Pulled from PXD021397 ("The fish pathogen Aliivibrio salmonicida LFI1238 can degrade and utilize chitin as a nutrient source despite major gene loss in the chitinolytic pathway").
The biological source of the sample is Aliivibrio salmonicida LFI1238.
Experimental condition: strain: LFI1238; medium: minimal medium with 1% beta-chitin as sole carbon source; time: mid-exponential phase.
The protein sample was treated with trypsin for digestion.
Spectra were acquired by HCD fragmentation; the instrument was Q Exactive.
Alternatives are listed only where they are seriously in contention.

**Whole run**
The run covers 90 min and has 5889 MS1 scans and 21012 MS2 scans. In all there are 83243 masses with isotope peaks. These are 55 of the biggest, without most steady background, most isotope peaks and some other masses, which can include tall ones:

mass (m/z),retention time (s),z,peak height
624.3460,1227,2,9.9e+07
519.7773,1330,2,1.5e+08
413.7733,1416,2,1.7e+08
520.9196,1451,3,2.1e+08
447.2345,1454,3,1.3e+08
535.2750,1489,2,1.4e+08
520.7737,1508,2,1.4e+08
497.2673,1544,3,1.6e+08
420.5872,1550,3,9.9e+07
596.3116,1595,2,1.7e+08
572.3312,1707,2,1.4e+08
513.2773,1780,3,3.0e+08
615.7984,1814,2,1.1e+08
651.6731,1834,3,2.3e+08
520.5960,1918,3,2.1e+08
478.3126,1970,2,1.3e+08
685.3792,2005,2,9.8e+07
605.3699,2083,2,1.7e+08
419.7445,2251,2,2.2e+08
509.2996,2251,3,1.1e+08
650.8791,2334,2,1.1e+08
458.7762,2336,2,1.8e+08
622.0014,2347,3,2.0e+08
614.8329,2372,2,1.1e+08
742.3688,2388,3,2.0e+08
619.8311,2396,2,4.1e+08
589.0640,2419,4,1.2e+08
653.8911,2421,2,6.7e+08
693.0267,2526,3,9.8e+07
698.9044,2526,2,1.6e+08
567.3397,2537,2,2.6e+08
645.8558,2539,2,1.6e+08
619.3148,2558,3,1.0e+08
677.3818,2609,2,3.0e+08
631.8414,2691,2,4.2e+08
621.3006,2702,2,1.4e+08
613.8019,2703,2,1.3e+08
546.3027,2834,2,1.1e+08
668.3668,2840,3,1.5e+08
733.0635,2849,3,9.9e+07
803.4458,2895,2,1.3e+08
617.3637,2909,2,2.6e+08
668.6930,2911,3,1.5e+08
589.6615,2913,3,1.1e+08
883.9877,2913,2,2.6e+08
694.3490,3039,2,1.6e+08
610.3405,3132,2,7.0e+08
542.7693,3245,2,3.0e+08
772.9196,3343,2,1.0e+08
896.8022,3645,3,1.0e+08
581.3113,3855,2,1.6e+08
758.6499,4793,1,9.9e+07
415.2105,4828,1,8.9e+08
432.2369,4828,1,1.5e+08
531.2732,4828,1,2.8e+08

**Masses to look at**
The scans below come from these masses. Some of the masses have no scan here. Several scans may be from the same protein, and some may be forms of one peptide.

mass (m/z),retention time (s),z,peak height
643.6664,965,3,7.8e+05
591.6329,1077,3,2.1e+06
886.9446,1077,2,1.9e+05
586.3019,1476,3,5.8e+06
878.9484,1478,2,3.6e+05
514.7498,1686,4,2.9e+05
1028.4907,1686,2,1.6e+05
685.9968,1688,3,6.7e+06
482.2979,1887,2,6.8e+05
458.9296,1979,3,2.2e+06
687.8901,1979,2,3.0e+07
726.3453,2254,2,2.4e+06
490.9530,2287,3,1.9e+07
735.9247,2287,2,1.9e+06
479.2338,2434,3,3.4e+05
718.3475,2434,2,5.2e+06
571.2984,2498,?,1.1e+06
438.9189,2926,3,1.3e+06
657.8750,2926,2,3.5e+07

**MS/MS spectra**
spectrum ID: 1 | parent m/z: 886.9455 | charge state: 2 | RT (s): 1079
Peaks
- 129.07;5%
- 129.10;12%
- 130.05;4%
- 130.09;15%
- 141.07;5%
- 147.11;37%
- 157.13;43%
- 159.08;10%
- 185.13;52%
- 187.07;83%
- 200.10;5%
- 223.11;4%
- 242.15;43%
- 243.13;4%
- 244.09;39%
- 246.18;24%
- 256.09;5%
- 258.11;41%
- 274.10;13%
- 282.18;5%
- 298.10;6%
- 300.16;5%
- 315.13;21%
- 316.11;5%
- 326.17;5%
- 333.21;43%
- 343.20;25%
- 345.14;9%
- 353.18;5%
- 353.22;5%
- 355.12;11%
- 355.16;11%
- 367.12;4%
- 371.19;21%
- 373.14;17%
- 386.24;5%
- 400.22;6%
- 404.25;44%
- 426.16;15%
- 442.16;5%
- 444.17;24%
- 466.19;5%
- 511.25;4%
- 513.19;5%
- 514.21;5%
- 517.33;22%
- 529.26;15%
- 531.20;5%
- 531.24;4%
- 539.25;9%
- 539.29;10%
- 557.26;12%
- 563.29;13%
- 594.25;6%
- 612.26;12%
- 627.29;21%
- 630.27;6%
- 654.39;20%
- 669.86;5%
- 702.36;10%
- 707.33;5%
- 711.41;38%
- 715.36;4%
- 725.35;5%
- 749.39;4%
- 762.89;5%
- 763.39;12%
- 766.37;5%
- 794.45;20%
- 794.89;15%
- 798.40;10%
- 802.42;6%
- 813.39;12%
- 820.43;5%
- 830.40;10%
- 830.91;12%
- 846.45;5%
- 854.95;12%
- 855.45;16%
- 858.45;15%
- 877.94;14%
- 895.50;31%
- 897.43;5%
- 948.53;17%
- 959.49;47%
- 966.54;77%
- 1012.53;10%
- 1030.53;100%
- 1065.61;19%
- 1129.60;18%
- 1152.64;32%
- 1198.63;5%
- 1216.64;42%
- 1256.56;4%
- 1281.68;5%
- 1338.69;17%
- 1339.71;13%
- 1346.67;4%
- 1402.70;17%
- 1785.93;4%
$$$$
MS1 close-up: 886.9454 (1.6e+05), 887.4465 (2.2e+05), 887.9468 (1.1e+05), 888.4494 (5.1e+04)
Call: IAGEGESVATM[Oxidation]GHLASVK (confidence 99%)
Source protein: Beta-ketoacyl-[acyl-carrier-protein] synthase III (fabH, B6EIZ8)
Peak assignments: internal AG = 129.07, y1-H2O+ = 129.10, y1-NH3+ = 130.09, internal AS-H2O = 141.07, y1+ = 147.11, a2+ = 157.13, internal AS = 159.08, b2+ = 185.13, internal GE = 187.07, b3+ = 242.15, internal GEG = 244.09, y2+ = 246.18, internal GES-H2O = 256.09, internal AGE = 258.11, internal GES = 274.10, internal EGE-H2O = 298.10, internal AGEG = 315.13, internal EGE = 316.11, y3+ = 333.21, a4+ = 343.20, b4-H2O+ = 353.18, b4+ = 371.19, internal GEGE = 373.14, y4-H2O+ = 386.24, y4+ = 404.25, y5+ = 517.33, a6+ = 529.26, b6-H2O+ = 539.25, b6+ = 557.26, y6+ = 654.39, y7+ = 711.41, b8-H2O+ = 725.35, y16-CH4SO++ = 762.89, y15++ = 766.37, y8-CH4SO+ = 794.45, y16++ = 794.89, y17-CH4SO++ = 798.40, y17++ = 830.40, y17++ 13C = 830.91, precursor-CH4SO++ = 854.95, precursor-CH4SO++ 13C = 855.45, y8+ = 858.45, precursor-H2O++ = 877.94, y9-CH4SO+ = 895.50, b10-H2O+ = 897.43, y9+ = 959.49, y10-CH4SO+ = 966.54, y10-H2O+ = 1012.53, y10+ = 1030.53, y11-CH4SO+ = 1065.61, y11+ = 1129.60, y12-CH4SO+ = 1152.64, y12-H2O+ = 1198.63, y12+ = 1216.64, b13+ = 1256.56, y13-CH4SO+ = 1281.68, y14+ = 1402.70

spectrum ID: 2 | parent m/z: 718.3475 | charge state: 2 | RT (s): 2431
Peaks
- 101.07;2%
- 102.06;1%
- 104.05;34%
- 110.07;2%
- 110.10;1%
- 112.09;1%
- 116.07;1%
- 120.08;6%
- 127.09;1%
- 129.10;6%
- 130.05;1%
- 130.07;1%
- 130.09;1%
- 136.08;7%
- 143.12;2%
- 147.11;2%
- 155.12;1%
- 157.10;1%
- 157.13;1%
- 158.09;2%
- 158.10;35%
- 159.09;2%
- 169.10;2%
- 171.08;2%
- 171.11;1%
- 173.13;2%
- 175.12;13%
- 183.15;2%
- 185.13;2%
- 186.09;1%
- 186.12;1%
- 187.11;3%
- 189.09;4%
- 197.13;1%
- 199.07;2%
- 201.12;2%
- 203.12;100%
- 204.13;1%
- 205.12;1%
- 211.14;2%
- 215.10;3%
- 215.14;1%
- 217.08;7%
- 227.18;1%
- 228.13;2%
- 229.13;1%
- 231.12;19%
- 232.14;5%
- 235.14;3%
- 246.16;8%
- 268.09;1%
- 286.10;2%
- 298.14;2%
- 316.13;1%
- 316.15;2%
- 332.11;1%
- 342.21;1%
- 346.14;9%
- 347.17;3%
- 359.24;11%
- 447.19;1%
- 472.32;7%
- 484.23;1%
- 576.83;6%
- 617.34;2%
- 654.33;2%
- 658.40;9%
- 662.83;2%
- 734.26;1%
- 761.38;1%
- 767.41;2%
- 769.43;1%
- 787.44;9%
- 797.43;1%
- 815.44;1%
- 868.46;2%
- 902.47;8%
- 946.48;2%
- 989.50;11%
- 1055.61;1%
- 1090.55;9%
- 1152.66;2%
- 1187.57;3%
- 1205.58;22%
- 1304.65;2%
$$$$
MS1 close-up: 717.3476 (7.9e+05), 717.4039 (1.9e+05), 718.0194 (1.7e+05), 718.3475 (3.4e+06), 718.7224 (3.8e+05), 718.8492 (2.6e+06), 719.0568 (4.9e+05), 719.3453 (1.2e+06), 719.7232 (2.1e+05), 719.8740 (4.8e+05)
Call: MVDTSDEWILAR (confidence 99%)
Source protein: Beta-ketoacyl-[acyl-carrier-protein] synthase III (fabH, B6EIZ8)
Peak assignments: imm(E) = 102.06, imm(M) = 104.05, imm(R-NH3) = 112.09, internal LA-CO = 157.13, y1-NH3+ = 158.09, imm(W) = 159.09, internal TS-H2O = 171.08, y1+ = 175.12, internal LA = 185.13, internal VD-CO = 187.11, internal TS = 189.09, internal DT-H2O = 199.07, a2+ = 203.12, internal VD = 215.10, internal DT = 217.08, internal IL = 227.18, y2-NH3+ = 229.13, b2+ = 231.12, y2+ = 246.16, internal VDT-H2O = 298.14, internal EW = 316.13, internal VDT = 316.15, internal SDE = 332.11, y3-NH3+ = 342.21, b3+ = 346.14, y3+ = 359.24, b4+ = 447.19, y4+ = 472.32, y5+ = 658.40, y6-H2O+ = 769.43, y6+ = 787.44, y7+ = 902.47, y8+ = 989.50, y9+ = 1090.55, y10-H2O+ = 1187.57, y10+ = 1205.58, y11+ = 1304.65

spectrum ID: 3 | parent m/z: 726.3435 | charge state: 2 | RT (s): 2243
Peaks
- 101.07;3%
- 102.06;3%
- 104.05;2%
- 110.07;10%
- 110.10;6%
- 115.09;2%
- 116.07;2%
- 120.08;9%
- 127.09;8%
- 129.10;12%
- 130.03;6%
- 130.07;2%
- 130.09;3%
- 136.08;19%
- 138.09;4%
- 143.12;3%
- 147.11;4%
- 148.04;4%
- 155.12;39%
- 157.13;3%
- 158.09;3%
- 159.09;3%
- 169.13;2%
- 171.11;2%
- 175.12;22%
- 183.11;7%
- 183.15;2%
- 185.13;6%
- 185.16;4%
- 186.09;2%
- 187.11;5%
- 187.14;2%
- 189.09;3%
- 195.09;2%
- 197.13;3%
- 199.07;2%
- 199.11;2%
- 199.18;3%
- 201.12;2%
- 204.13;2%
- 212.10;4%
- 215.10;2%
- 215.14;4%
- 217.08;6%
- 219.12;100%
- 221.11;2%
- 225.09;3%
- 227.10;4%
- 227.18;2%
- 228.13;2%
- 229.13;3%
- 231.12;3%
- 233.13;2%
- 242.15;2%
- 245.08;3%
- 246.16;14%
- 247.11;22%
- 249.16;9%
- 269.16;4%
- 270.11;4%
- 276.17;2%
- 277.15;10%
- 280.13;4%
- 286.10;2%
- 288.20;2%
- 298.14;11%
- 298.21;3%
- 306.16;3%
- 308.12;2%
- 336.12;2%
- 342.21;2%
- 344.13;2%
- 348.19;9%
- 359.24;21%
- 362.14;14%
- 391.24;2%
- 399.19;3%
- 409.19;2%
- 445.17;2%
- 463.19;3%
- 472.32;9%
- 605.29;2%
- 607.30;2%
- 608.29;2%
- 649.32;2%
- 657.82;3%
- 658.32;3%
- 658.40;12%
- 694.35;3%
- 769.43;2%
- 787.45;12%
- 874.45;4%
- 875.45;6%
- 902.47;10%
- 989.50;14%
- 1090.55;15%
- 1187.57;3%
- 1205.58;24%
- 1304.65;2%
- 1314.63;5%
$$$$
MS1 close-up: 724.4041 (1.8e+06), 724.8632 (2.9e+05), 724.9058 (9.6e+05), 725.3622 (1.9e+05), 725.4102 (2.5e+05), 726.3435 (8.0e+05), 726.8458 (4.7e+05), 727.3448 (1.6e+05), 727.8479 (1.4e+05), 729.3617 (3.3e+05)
Against scan 2, this peptide measures about 15.99 Da heavier. The peaks in common include that scan's y4+, y5+, y6+, y7+, y8+, y9+, y10+ and y11+. Shifted by that mass: scan 2's b2+ to 247.11, b3+ to 362.14, b4+ to 463.19.
Call: M[Oxidation]VDTSDEWILAR (confidence 99%)
Source protein: Beta-ketoacyl-[acyl-carrier-protein] synthase III (fabH, B6EIZ8)
Peak assignments: imm(E) = 102.06, imm(M) = 104.05, internal LA-CO = 157.13, y1-NH3+ = 158.09, imm(W) = 159.09, y1+ = 175.12, b2-CH4SO+ = 183.11, internal LA = 185.13, internal VD-CO = 187.11, internal TS = 189.09, internal DT-H2O = 199.07, internal IL-CO = 199.18, internal VD = 215.10, internal DT = 217.08, a2+ = 219.12, internal IL = 227.18, y2-NH3+ = 229.13, internal DE = 245.08, y2+ = 246.16, b2+ = 247.11, b3-CH4SO+ = 298.14, internal ILA = 298.21, y3-NH3+ = 342.21, b3-H2O+ = 344.13, y3+ = 359.24, b3+ = 362.14, b4-CH4SO+ = 399.19, b4-H2O+ = 445.17, b4+ = 463.19, y4+ = 472.32, y5+ = 658.40, precursor-CH4SO++ = 694.35, y6-H2O+ = 769.43, y6+ = 787.45, y7+ = 902.47, y8+ = 989.50, y9+ = 1090.55, y10-H2O+ = 1187.57, y10+ = 1205.58, y11+ = 1304.65

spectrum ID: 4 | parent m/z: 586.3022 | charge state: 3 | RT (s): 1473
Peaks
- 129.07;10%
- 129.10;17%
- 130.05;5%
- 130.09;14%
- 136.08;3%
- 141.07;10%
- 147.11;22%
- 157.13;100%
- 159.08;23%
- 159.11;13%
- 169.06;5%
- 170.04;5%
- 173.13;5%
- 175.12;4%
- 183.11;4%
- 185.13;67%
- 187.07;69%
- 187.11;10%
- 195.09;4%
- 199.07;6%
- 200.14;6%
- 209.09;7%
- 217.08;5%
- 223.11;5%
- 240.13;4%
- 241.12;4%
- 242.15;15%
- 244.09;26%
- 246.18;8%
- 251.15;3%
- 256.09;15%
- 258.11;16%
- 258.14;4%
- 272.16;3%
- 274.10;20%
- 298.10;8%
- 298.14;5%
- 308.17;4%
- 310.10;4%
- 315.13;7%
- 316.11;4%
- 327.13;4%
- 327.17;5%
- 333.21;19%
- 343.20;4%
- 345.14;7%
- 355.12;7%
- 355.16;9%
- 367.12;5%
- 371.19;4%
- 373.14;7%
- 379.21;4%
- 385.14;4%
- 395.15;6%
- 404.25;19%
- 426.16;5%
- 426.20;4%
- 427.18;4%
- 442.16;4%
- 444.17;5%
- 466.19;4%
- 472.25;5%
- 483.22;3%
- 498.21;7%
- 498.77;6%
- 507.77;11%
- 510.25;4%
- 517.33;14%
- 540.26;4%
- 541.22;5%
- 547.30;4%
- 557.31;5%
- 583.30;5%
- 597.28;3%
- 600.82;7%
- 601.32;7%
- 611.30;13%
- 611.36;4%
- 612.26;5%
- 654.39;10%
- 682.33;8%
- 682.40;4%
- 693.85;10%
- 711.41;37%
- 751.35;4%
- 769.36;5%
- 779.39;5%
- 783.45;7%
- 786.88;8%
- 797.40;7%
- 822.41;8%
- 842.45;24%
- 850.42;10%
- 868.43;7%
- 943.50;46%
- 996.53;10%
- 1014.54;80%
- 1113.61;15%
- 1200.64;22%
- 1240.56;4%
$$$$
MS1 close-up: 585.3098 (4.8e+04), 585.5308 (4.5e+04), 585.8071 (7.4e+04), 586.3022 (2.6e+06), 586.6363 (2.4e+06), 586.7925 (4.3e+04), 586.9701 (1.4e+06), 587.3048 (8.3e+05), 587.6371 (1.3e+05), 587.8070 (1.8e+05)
Relative to scan 1, this peptide measures about 15.99 Da lighter. Recurring here: scan 1's b4+, y1+, y2+, y3+, y4+, y5+, y6+ and y7+. Moved by the same mass: scan 1's b13+ to 1240.56, y8+ to 842.45, y9+ to 943.50, y10+ to 1014.54, y11+ to 1113.61.
Call: IAGEGESVATMGHLASVK (confidence 99%)
Source protein: Beta-ketoacyl-[acyl-carrier-protein] synthase III (fabH, B6EIZ8)
Peak assignments: internal AG = 129.07, y1-H2O+ = 129.10, y1-NH3+ = 130.09, internal AS-H2O = 141.07, y1+ = 147.11, a2+ = 157.13, internal AS = 159.08, internal SV-CO = 159.11, internal GE-H2O = 169.06, b2+ = 185.13, internal GE = 187.07, internal SV = 187.11, internal GH = 195.09, internal ES-H2O = 199.07, internal ES = 217.08, internal SVA-H2O = 240.13, b3+ = 242.15, internal GEG = 244.09, y2+ = 246.18, internal HL = 251.15, internal GES-H2O = 256.09, internal AGE = 258.11, internal SVA = 258.14, internal VAT = 272.16, internal GES = 274.10, internal EGE-H2O = 298.10, internal GHL = 308.17, internal AGEG = 315.13, internal EGE = 316.11, y3+ = 333.21, a4+ = 343.20, b4+ = 371.19, internal GEGE = 373.14, internal GHLA = 379.21, y4+ = 404.25, y9++ = 472.25, y10-H2O++ = 498.77, y10++ = 507.77, y5+ = 517.33, y11++ = 557.31, y12++ = 600.82, y12++ 13C = 601.32, y6+ = 654.39, y14++ = 693.85, y7+ = 711.41, y16++ = 786.88, y17++ = 822.41, y8+ = 842.45, y9+ = 943.50, y10-H2O+ = 996.53, y10+ = 1014.54, y11+ = 1113.61, y12+ = 1200.64, b13+ = 1240.56

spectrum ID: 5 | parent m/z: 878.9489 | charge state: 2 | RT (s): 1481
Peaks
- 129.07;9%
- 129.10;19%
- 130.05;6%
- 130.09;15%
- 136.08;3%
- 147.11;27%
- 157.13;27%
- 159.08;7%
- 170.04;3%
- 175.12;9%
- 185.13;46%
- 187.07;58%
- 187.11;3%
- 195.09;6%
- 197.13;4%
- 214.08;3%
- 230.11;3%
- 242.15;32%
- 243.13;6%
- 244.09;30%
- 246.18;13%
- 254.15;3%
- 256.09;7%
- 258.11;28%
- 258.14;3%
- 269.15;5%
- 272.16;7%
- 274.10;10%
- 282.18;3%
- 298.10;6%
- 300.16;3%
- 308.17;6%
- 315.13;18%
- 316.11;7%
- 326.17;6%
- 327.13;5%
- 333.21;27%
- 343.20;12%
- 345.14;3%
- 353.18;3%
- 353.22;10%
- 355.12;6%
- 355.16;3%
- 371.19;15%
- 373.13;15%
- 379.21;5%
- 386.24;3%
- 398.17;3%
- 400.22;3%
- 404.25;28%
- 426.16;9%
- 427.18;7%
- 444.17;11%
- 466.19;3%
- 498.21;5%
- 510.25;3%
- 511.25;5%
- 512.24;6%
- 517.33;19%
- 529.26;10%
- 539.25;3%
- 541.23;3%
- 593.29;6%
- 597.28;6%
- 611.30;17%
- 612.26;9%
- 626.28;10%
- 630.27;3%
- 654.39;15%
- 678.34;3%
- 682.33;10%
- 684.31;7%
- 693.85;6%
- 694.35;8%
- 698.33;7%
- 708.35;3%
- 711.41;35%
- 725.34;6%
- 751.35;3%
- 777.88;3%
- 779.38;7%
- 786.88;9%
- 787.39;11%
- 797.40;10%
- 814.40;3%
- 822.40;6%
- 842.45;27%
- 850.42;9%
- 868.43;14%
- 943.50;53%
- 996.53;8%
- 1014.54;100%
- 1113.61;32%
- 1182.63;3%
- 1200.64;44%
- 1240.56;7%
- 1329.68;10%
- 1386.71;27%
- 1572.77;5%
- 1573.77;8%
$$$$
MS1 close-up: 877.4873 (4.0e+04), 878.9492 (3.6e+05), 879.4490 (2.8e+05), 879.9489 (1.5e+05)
The same neutral mass as scan 4, at another charge and at about the same time. The peaks in common include that scan's y8+, y9+, y10+, y11+, y12+, y14++, y16++ and y17++.
Call: IAGEGESVATMGHLASVK (confidence 99%)
Source protein: Beta-ketoacyl-[acyl-carrier-protein] synthase III (fabH, B6EIZ8)
Peak assignments: internal AG = 129.07, y1-H2O+ = 129.10, y1-NH3+ = 130.09, y1+ = 147.11, a2+ = 157.13, internal AS = 159.08, b2+ = 185.13, internal GE = 187.07, internal SV = 187.11, internal GH = 195.09, b3+ = 242.15, internal GEG = 244.09, y2+ = 246.18, internal VAT-H2O = 254.15, internal GES-H2O = 256.09, internal AGE = 258.11, internal SVA = 258.14, internal VAT = 272.16, internal GES = 274.10, internal EGE-H2O = 298.10, internal GHL = 308.17, internal AGEG = 315.13, internal EGE = 316.11, y3+ = 333.21, a4+ = 343.20, b4-H2O+ = 353.18, b4+ = 371.19, internal GEGE = 373.13, internal GHLA = 379.21, y4-H2O+ = 386.24, y4+ = 404.25, internal TMGH = 427.18, y5+ = 517.33, b6-H2O+ = 539.25, b7-H2O+ = 626.28, y6+ = 654.39, y14++ = 693.85, y14++ 13C = 694.35, y7+ = 711.41, b8-H2O+ = 725.34, y16-H2O++ = 777.88, y16++ = 786.88, y16++ 13C = 787.39, b9+ = 814.40, y17++ = 822.40, y8+ = 842.45, y9+ = 943.50, y10-H2O+ = 996.53, y10+ = 1014.54, y11+ = 1113.61, y12-H2O+ = 1182.63, y12+ = 1200.64, b13+ = 1240.56, y13+ = 1329.68, y14+ = 1386.71, y16+ = 1572.77, y16+ 13C = 1573.77

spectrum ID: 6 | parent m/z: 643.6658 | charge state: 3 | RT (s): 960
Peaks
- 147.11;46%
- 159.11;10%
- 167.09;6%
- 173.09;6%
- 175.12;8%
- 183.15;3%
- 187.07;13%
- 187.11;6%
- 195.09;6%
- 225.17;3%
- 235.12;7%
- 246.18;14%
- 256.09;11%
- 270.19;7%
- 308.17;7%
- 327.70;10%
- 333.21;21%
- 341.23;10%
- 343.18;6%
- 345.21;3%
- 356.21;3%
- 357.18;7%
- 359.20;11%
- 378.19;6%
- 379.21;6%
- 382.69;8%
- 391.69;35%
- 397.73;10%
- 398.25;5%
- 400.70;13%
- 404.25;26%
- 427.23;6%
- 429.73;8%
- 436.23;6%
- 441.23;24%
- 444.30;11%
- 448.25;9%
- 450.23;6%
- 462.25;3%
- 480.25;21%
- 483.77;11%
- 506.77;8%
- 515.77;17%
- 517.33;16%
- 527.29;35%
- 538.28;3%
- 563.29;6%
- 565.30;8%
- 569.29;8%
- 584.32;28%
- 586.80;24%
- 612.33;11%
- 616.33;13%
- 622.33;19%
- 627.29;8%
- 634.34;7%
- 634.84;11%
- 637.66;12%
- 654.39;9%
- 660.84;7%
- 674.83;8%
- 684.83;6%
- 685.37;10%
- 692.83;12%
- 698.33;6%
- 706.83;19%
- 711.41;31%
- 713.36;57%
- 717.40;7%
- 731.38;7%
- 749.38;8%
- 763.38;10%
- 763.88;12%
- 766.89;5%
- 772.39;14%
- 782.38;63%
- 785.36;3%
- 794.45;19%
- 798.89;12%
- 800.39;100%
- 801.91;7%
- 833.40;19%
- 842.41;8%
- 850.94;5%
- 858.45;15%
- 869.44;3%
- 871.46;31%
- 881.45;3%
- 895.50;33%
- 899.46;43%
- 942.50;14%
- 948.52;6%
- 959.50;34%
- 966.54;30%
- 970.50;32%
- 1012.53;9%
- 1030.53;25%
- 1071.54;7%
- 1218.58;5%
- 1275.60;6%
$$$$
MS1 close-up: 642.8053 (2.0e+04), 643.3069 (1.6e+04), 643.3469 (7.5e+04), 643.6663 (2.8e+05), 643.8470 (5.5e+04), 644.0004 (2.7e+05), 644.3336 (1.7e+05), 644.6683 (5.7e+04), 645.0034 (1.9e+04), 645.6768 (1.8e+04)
Against scan 1, this peptide measures about 156.10 Da heavier. Recurring here: scan 1's y3+, y4+, y5+, y6+, y7+, y8+, y9+ and y10+. Shifted by that mass: scan 1's b2+ to 341.23 (b3+ here), b3+ to 398.25 (b4+ here), b4+ to 527.29 (b5+ here), b6+ to 713.36 (b7+ here).
Call: RIAGEGESVATM[Oxidation]GHLASVK (confidence 99%)
Source protein: Beta-ketoacyl-[acyl-carrier-protein] synthase III (fabH, B6EIZ8)
Peak assignments: y1+ = 147.11, internal SV-CO = 159.11, internal GH-CO = 167.09, internal AT = 173.09, internal GE = 187.07, internal SV = 187.11, internal GH = 195.09, y2+ = 246.18, b2+ = 270.19, internal GHL = 308.17, y6++ = 327.70, y3+ = 333.21, b3+ = 341.23, y7++ = 356.21, b7++ = 357.18, internal GHLA = 379.21, b8-H2O++ = 391.69, y8-CH4SO++ = 397.73, b4+ = 398.25, b8++ = 400.70, y4+ = 404.25, y8++ = 429.73, b9-H2O++ = 441.23, y9-CH4SO++ = 448.25, b9++ = 450.23, y9++ = 480.25, y10-CH4SO++ = 483.77, y10-H2O++ = 506.77, y10++ = 515.77, y5+ = 517.33, b5+ = 527.29, y11++ = 565.30, b6+ = 584.32, precursor-CH4SO+++ = 622.33, precursor-H2O+++ = 637.66, y6+ = 654.39, a7+ = 685.37, b14++ = 706.83, y7+ = 711.41, b7+ = 713.36, b15++ = 763.38, b15++ 13C = 763.88, a8+ = 772.39, b8-H2O+ = 782.38, y8-CH4SO+ = 794.45, b16++ = 798.89, b8+ = 800.39, b17-H2O++ = 833.40, b17++ = 842.41, y8+ = 858.45, a9+ = 871.46, b9-H2O+ = 881.45, y9-CH4SO+ = 895.50, b9+ = 899.46, a10+ = 942.50, y9+ = 959.50, y10-CH4SO+ = 966.54, b10+ = 970.50, y10-H2O+ = 1012.53, y10+ = 1030.53, b11+ = 1071.54, b12+ = 1218.58, b13+ = 1275.60

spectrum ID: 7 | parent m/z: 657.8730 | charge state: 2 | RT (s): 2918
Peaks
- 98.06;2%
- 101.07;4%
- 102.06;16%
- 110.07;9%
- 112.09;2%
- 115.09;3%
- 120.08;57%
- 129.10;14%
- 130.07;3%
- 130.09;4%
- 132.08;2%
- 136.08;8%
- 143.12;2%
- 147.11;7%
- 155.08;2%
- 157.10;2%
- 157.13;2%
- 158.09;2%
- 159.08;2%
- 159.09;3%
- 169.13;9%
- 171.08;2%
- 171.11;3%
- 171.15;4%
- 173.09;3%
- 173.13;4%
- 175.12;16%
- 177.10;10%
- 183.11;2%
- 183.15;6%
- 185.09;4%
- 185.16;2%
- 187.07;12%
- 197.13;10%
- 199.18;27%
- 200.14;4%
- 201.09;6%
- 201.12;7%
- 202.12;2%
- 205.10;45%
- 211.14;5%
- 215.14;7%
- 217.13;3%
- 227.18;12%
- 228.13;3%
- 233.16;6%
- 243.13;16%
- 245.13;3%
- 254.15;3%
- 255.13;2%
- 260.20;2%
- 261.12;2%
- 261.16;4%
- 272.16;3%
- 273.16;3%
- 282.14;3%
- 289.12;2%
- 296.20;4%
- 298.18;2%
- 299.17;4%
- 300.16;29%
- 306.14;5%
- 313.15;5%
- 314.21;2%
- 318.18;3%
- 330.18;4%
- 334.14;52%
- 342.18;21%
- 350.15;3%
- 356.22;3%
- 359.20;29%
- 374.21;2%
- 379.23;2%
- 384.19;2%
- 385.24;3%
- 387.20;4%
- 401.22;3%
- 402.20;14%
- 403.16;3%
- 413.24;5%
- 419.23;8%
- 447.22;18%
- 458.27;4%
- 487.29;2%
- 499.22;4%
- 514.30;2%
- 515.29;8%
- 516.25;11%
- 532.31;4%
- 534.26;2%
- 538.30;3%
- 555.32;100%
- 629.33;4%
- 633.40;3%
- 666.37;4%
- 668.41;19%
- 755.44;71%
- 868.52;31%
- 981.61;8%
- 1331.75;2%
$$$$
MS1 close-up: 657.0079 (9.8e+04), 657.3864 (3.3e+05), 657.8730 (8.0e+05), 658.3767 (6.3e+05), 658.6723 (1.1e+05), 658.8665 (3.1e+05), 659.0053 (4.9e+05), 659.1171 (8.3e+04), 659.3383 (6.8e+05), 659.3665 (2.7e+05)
Call: FGELLSLPVPSR (confidence 99%)
Source protein: Beta-ketoacyl-[acyl-carrier-protein] synthase III (fabH, B6EIZ8)
Peak assignments: imm(E) = 102.06, imm(R-NH3) = 112.09, imm(F) = 120.08, internal PS-CO = 157.10, y1-NH3+ = 158.09, internal GE-CO = 159.08, internal PV-CO = 169.13, internal LS-CO = 173.13, y1+ = 175.12, a2+ = 177.10, internal LS-H2O = 183.11, internal LP-CO = 183.15, internal PS = 185.09, internal GE = 187.07, internal PV = 197.13, internal LL-CO = 199.18, internal LS = 201.12, b2+ = 205.10, internal LP = 211.14, internal EL-CO = 215.14, internal LL = 227.18, internal EL = 243.13, y2-NH3+ = 245.13, internal GEL-H2O = 282.14, internal LLS-H2O = 296.20, internal SLP = 298.18, internal GEL = 300.16, a3+ = 306.14, internal LLS = 314.21, b3+ = 334.14, y3-NH3+ = 342.18, internal ELL = 356.22, y3+ = 359.20, internal GELL = 413.24, a4+ = 419.23, b4+ = 447.22, y4+ = 458.27, y5-NH3+ = 538.30, y5+ = 555.32, b6-H2O+ = 629.33, y6+ = 668.41, y7+ = 755.44, y8+ = 868.52, y9+ = 981.61

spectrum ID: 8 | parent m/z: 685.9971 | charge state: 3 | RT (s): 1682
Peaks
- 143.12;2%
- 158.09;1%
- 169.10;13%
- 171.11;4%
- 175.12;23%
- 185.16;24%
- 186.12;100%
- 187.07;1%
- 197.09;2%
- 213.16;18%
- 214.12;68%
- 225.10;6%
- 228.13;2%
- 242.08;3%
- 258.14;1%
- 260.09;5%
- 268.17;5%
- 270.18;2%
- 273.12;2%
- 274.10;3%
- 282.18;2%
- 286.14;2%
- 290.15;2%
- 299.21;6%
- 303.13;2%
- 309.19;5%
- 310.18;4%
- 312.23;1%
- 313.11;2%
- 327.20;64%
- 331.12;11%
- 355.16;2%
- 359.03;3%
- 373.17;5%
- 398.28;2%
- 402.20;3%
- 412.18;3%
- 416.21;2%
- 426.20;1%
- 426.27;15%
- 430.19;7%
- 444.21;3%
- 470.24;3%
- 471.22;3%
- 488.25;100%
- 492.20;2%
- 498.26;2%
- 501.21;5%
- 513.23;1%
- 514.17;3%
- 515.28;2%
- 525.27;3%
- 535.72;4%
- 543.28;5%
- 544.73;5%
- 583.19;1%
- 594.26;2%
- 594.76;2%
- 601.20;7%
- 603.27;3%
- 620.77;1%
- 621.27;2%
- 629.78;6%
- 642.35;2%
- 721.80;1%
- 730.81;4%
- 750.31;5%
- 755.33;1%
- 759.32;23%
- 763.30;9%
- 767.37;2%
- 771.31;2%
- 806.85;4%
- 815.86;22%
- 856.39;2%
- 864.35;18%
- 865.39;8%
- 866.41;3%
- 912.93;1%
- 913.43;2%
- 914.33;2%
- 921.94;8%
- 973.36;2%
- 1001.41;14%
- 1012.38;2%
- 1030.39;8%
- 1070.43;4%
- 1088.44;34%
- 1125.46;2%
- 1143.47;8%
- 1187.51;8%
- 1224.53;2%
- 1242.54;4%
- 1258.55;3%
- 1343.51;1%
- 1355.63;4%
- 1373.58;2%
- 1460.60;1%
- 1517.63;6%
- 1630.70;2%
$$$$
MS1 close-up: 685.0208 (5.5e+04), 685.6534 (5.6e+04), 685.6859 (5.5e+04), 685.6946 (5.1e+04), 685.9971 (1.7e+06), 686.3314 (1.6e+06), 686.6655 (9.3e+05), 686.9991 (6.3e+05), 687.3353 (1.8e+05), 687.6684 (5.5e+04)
Call: NVLVIGSDAVSHTC[Carbamidomethyl]DPTDR (confidence 99%)
Source protein: Beta-ketoacyl-[acyl-carrier-protein] synthase III (fabH, B6EIZ8)
Peak assignments: internal IG-CO = 143.12, y1-NH3+ = 158.09, internal IG = 171.11, y1+ = 175.12, internal VL-CO = 185.16, a2+ = 186.12, internal DA = 187.07, b2-NH3+ = 197.09, internal VL = 213.16, b2+ = 214.12, internal SH = 225.10, internal GSD-H2O = 242.08, internal IGS = 258.14, internal GSD = 260.09, internal VIG = 270.18, y2-NH3+ = 273.12, internal SDA = 274.10, internal DAV = 286.14, y2+ = 290.15, a3+ = 299.21, b3-H2O+ = 309.19, b3-NH3+ = 310.18, internal VLV = 312.23, b3+ = 327.20, internal GSDA = 331.12, internal IGSD = 373.17, a4+ = 398.28, b4+ = 426.27, y4-H2O+ = 470.24, y4-NH3+ = 471.22, y4+ = 488.25, y8-H2O++ = 492.20, y8++ = 501.21, internal HTC[Carbamidomethyl]D = 514.17, y9-H2O++ = 535.72, y9++ = 544.73, y10++ = 594.26, y10++ 13C = 594.76, y5+ = 603.27, y11-H2O++ = 620.77, y11-H2O++ 13C = 621.27, y11++ = 629.78, y13-H2O++ = 721.80, y13++ = 730.81, y14-H2O++ = 750.31, y14++ = 759.32, y6+ = 763.30, y15-H2O++ = 806.85, y15++ = 815.86, y16-H2O++ = 856.39, y7+ = 864.35, y16++ = 865.39, y17-H2O++ = 912.93, y17-H2O++ 13C = 913.43, y17++ = 921.94, y8+ = 1001.41, y9-H2O+ = 1070.43, y9+ = 1088.44, y10+ = 1187.51, y11+ = 1258.55, y12+ = 1373.58, y13+ = 1460.60, y14+ = 1517.63, y15+ = 1630.70

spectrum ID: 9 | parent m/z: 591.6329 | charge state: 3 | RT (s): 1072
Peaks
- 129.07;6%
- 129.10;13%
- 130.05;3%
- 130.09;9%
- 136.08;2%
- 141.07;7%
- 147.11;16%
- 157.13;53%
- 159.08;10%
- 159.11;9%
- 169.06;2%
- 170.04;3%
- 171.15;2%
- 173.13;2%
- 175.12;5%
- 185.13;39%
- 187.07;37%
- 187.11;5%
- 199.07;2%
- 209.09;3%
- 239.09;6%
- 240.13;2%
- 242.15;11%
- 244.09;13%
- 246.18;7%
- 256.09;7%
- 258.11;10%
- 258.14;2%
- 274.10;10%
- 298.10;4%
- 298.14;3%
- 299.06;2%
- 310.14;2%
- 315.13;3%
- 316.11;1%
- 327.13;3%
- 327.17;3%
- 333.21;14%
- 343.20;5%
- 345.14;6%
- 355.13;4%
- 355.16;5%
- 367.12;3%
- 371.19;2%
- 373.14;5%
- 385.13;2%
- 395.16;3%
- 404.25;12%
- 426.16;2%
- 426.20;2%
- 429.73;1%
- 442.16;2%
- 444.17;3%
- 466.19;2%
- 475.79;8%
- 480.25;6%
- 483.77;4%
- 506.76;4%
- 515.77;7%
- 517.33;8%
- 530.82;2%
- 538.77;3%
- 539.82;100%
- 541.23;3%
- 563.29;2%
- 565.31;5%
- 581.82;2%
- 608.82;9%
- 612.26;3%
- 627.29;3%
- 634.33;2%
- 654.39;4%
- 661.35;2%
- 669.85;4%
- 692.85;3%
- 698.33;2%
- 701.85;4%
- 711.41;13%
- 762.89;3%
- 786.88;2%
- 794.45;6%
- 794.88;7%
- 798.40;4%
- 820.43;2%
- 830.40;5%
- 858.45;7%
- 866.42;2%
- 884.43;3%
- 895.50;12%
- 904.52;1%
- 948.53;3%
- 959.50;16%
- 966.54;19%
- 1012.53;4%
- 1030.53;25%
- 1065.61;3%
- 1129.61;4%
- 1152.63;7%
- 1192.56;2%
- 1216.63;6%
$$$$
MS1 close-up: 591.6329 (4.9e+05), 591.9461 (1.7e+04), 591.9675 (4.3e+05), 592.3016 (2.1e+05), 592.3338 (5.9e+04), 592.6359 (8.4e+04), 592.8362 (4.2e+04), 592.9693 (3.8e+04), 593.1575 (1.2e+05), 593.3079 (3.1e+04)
Same neutral mass as scan 1, at another charge and at about the same time. The peaks in common include scan 1's y7+, y8+, y9+, y10+, y11+, y12+, y16++ and y17++.
Call: IAGEGESVATM[Oxidation]GHLASVK (confidence 99%)
Source protein: Beta-ketoacyl-[acyl-carrier-protein] synthase III (fabH, B6EIZ8)
Peak assignments: internal AG = 129.07, y1-H2O+ = 129.10, y1-NH3+ = 130.09, internal AS-H2O = 141.07, y1+ = 147.11, a2+ = 157.13, internal AS = 159.08, internal SV-CO = 159.11, internal GE-H2O = 169.06, b2+ = 185.13, internal GE = 187.07, internal SV = 187.11, internal SVA-H2O = 240.13, b3+ = 242.15, internal GEG = 244.09, y2+ = 246.18, internal GES-H2O = 256.09, internal AGE = 258.11, internal SVA = 258.14, internal GES = 274.10, internal EGE-H2O = 298.10, internal AGEG = 315.13, internal EGE = 316.11, y3+ = 333.21, a4+ = 343.20, b4+ = 371.19, internal GEGE = 373.14, y4+ = 404.25, y8++ = 429.73, y9++ = 480.25, y10-CH4SO++ = 483.77, y10-H2O++ = 506.76, y10++ = 515.77, y5+ = 517.33, y11++ = 565.31, y12++ = 608.82, y6+ = 654.39, y14-CH4SO++ = 669.85, y14-H2O++ = 692.85, y14++ = 701.85, y7+ = 711.41, y16-CH4SO++ = 762.89, y8-CH4SO+ = 794.45, y16++ = 794.88, y17-CH4SO++ = 798.40, y17++ = 830.40, y8+ = 858.45, y9-CH4SO+ = 895.50, y9+ = 959.50, y10-CH4SO+ = 966.54, y10-H2O+ = 1012.53, y10+ = 1030.53, y11-CH4SO+ = 1065.61, y11+ = 1129.61, y12-CH4SO+ = 1152.63, b13-CH4SO+ = 1192.56, y12+ = 1216.63

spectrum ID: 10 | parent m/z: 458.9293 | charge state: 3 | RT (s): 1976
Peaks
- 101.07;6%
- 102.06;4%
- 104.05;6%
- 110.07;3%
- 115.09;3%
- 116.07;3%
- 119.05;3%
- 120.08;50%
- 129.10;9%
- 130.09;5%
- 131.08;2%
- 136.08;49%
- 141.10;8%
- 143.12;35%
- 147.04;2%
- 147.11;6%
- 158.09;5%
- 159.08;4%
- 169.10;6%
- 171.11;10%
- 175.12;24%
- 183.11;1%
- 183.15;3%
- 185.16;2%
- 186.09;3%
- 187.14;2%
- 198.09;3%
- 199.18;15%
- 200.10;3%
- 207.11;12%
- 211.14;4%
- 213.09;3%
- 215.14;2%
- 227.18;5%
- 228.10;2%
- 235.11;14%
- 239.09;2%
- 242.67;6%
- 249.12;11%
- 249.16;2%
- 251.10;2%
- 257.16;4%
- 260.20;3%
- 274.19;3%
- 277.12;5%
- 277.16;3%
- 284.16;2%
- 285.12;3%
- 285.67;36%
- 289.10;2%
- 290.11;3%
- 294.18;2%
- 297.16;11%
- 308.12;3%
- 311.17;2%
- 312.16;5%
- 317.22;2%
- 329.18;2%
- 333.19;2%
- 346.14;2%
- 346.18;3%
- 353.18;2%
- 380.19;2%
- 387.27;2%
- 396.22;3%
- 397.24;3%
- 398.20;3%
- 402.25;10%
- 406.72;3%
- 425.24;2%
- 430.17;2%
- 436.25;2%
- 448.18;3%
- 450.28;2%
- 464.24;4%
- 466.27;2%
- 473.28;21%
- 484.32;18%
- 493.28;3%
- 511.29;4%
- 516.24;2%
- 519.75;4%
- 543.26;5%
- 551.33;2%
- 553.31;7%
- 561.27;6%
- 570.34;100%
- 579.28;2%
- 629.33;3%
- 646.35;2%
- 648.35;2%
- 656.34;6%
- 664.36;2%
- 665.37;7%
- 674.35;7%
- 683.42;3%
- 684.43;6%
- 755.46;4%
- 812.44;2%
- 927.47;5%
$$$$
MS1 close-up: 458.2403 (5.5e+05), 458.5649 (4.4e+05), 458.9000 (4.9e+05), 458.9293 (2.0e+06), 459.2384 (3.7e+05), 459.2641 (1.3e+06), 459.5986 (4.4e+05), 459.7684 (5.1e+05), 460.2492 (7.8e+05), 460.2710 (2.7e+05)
Call: ILGTGSYLPAQVR (confidence 99%)
Source protein: Beta-ketoacyl-[acyl-carrier-protein] synthase III (fabH, B6EIZ8)
Peak assignments: imm(Q) = 101.07, internal GT-CO = 131.08, imm(Y) = 136.08, internal PA-CO = 141.10, internal LG-CO = 143.12, y1-NH3+ = 158.09, internal GT = 159.08, internal PA = 169.10, internal LG = 171.11, y1+ = 175.12, internal LP-CO = 183.15, a2+ = 199.18, internal AQ = 200.10, internal LP = 211.14, b2+ = 227.18, internal SY = 251.10, y2-NH3+ = 257.16, y2+ = 274.19, y5-NH3++ = 277.16, y5++ = 285.67, internal GSY-H2O = 290.11, internal PAQ = 297.16, internal GSY = 308.12, internal LGTG = 329.18, internal PAQV = 396.22, y3+ = 402.25, y4+ = 473.28, b6-H2O+ = 511.29, y5-NH3+ = 553.31, y5+ = 570.34, b7-H2O+ = 674.35, y6+ = 683.42

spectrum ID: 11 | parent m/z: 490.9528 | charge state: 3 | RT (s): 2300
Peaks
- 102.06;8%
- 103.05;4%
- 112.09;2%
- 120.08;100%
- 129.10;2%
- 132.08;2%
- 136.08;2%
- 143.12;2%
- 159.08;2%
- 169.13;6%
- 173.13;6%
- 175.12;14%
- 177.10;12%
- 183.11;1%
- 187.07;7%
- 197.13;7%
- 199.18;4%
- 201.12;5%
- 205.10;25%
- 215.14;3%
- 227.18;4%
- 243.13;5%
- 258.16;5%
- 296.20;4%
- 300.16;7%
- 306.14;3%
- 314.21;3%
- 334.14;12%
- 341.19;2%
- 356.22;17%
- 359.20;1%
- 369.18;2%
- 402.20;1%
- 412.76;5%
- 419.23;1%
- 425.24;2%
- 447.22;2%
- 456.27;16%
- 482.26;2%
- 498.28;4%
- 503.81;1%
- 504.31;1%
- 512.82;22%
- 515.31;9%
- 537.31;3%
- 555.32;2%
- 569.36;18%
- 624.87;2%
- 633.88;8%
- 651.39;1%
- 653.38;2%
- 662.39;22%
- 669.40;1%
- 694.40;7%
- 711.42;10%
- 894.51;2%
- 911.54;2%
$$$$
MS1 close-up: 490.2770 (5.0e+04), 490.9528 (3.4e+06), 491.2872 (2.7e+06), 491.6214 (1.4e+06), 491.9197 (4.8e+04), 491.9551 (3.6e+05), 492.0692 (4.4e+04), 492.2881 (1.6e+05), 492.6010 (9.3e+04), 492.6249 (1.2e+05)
Against scan 7, this peptide measures about 156.11 Da heavier. The peaks in common include scan 7's b2+, b3+, b4+ and y1+. Shifted by that mass: scan 7's y3+ to 515.31 (y4+ here), y5+ to 711.42 (y6+ here), y7+ to 911.54 (y8+ here).
Call: FGELLSLPVPSRR (confidence 99%)
Source protein: Beta-ketoacyl-[acyl-carrier-protein] synthase III (fabH, B6EIZ8)
Peak assignments: imm(E) = 102.06, imm(R-NH3) = 112.09, imm(F) = 120.08, internal GE-CO = 159.08, internal PV-CO = 169.13, internal LS-CO = 173.13, y1+ = 175.12, a2+ = 177.10, internal LS-H2O = 183.11, internal GE = 187.07, internal PV = 197.13, internal LL-CO = 199.18, internal LS = 201.12, b2+ = 205.10, internal EL-CO = 215.14, internal LL = 227.18, internal EL = 243.13, y4++ = 258.16, internal LLS-H2O = 296.20, internal GEL = 300.16, a3+ = 306.14, internal LLS = 314.21, b3+ = 334.14, internal PSR = 341.19, y6++ = 356.22, y7++ = 412.76, a4+ = 419.23, b4+ = 447.22, y8++ = 456.27, y4-NH3+ = 498.28, y9-H2O++ = 503.81, y9-H2O++ 13C = 504.31, y9++ = 512.82, y4+ = 515.31, internal PVPSR = 537.31, y10++ = 569.36, y11-H2O++ = 624.87, y11++ = 633.88, y12-H2O++ = 653.38, y12++ = 662.39, y6-NH3+ = 694.40, y6+ = 711.42, y8-NH3+ = 894.51, y8+ = 911.54

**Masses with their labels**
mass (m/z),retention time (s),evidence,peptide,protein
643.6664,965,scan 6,RIAGEGESVATM[Oxidation]GHLASVK,fabH
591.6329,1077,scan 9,IAGEGESVATM[Oxidation]GHLASVK,fabH
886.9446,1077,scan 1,IAGEGESVATM[Oxidation]GHLASVK,fabH
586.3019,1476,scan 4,IAGEGESVATMGHLASVK,fabH
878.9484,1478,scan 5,IAGEGESVATMGHLASVK,fabH
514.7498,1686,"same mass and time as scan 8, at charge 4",NVLVIGSDAVSHTC[Carbamidomethyl]DPTDR,fabH
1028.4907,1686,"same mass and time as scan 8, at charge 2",NVLVIGSDAVSHTC[Carbamidomethyl]DPTDR,fabH
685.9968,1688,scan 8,NVLVIGSDAVSHTC[Carbamidomethyl]DPTDR,fabH
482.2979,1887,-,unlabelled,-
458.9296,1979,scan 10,ILGTGSYLPAQVR,fabH
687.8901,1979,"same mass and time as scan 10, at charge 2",ILGTGSYLPAQVR,fabH
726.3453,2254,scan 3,M[Oxidation]VDTSDEWILAR,fabH
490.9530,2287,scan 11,FGELLSLPVPSRR,fabH
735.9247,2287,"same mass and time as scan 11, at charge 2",FGELLSLPVPSRR,fabH
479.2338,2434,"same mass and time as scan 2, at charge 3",MVDTSDEWILAR,fabH
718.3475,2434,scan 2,MVDTSDEWILAR,fabH
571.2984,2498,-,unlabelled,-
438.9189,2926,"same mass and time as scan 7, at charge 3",FGELLSLPVPSR,fabH
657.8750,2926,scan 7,FGELLSLPVPSR,fabH

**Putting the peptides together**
- Scans 1, 2, 3, 4, 5, 6, 7, 8, 9, 10 and 11: 7 peptides of Beta-ketoacyl-[acyl-carrier-protein] synthase III (fabH, B6EIZ8). These scans cover residues 5-17, 25-36, 43-61, 133-151 and 185-197 of its 317 residues.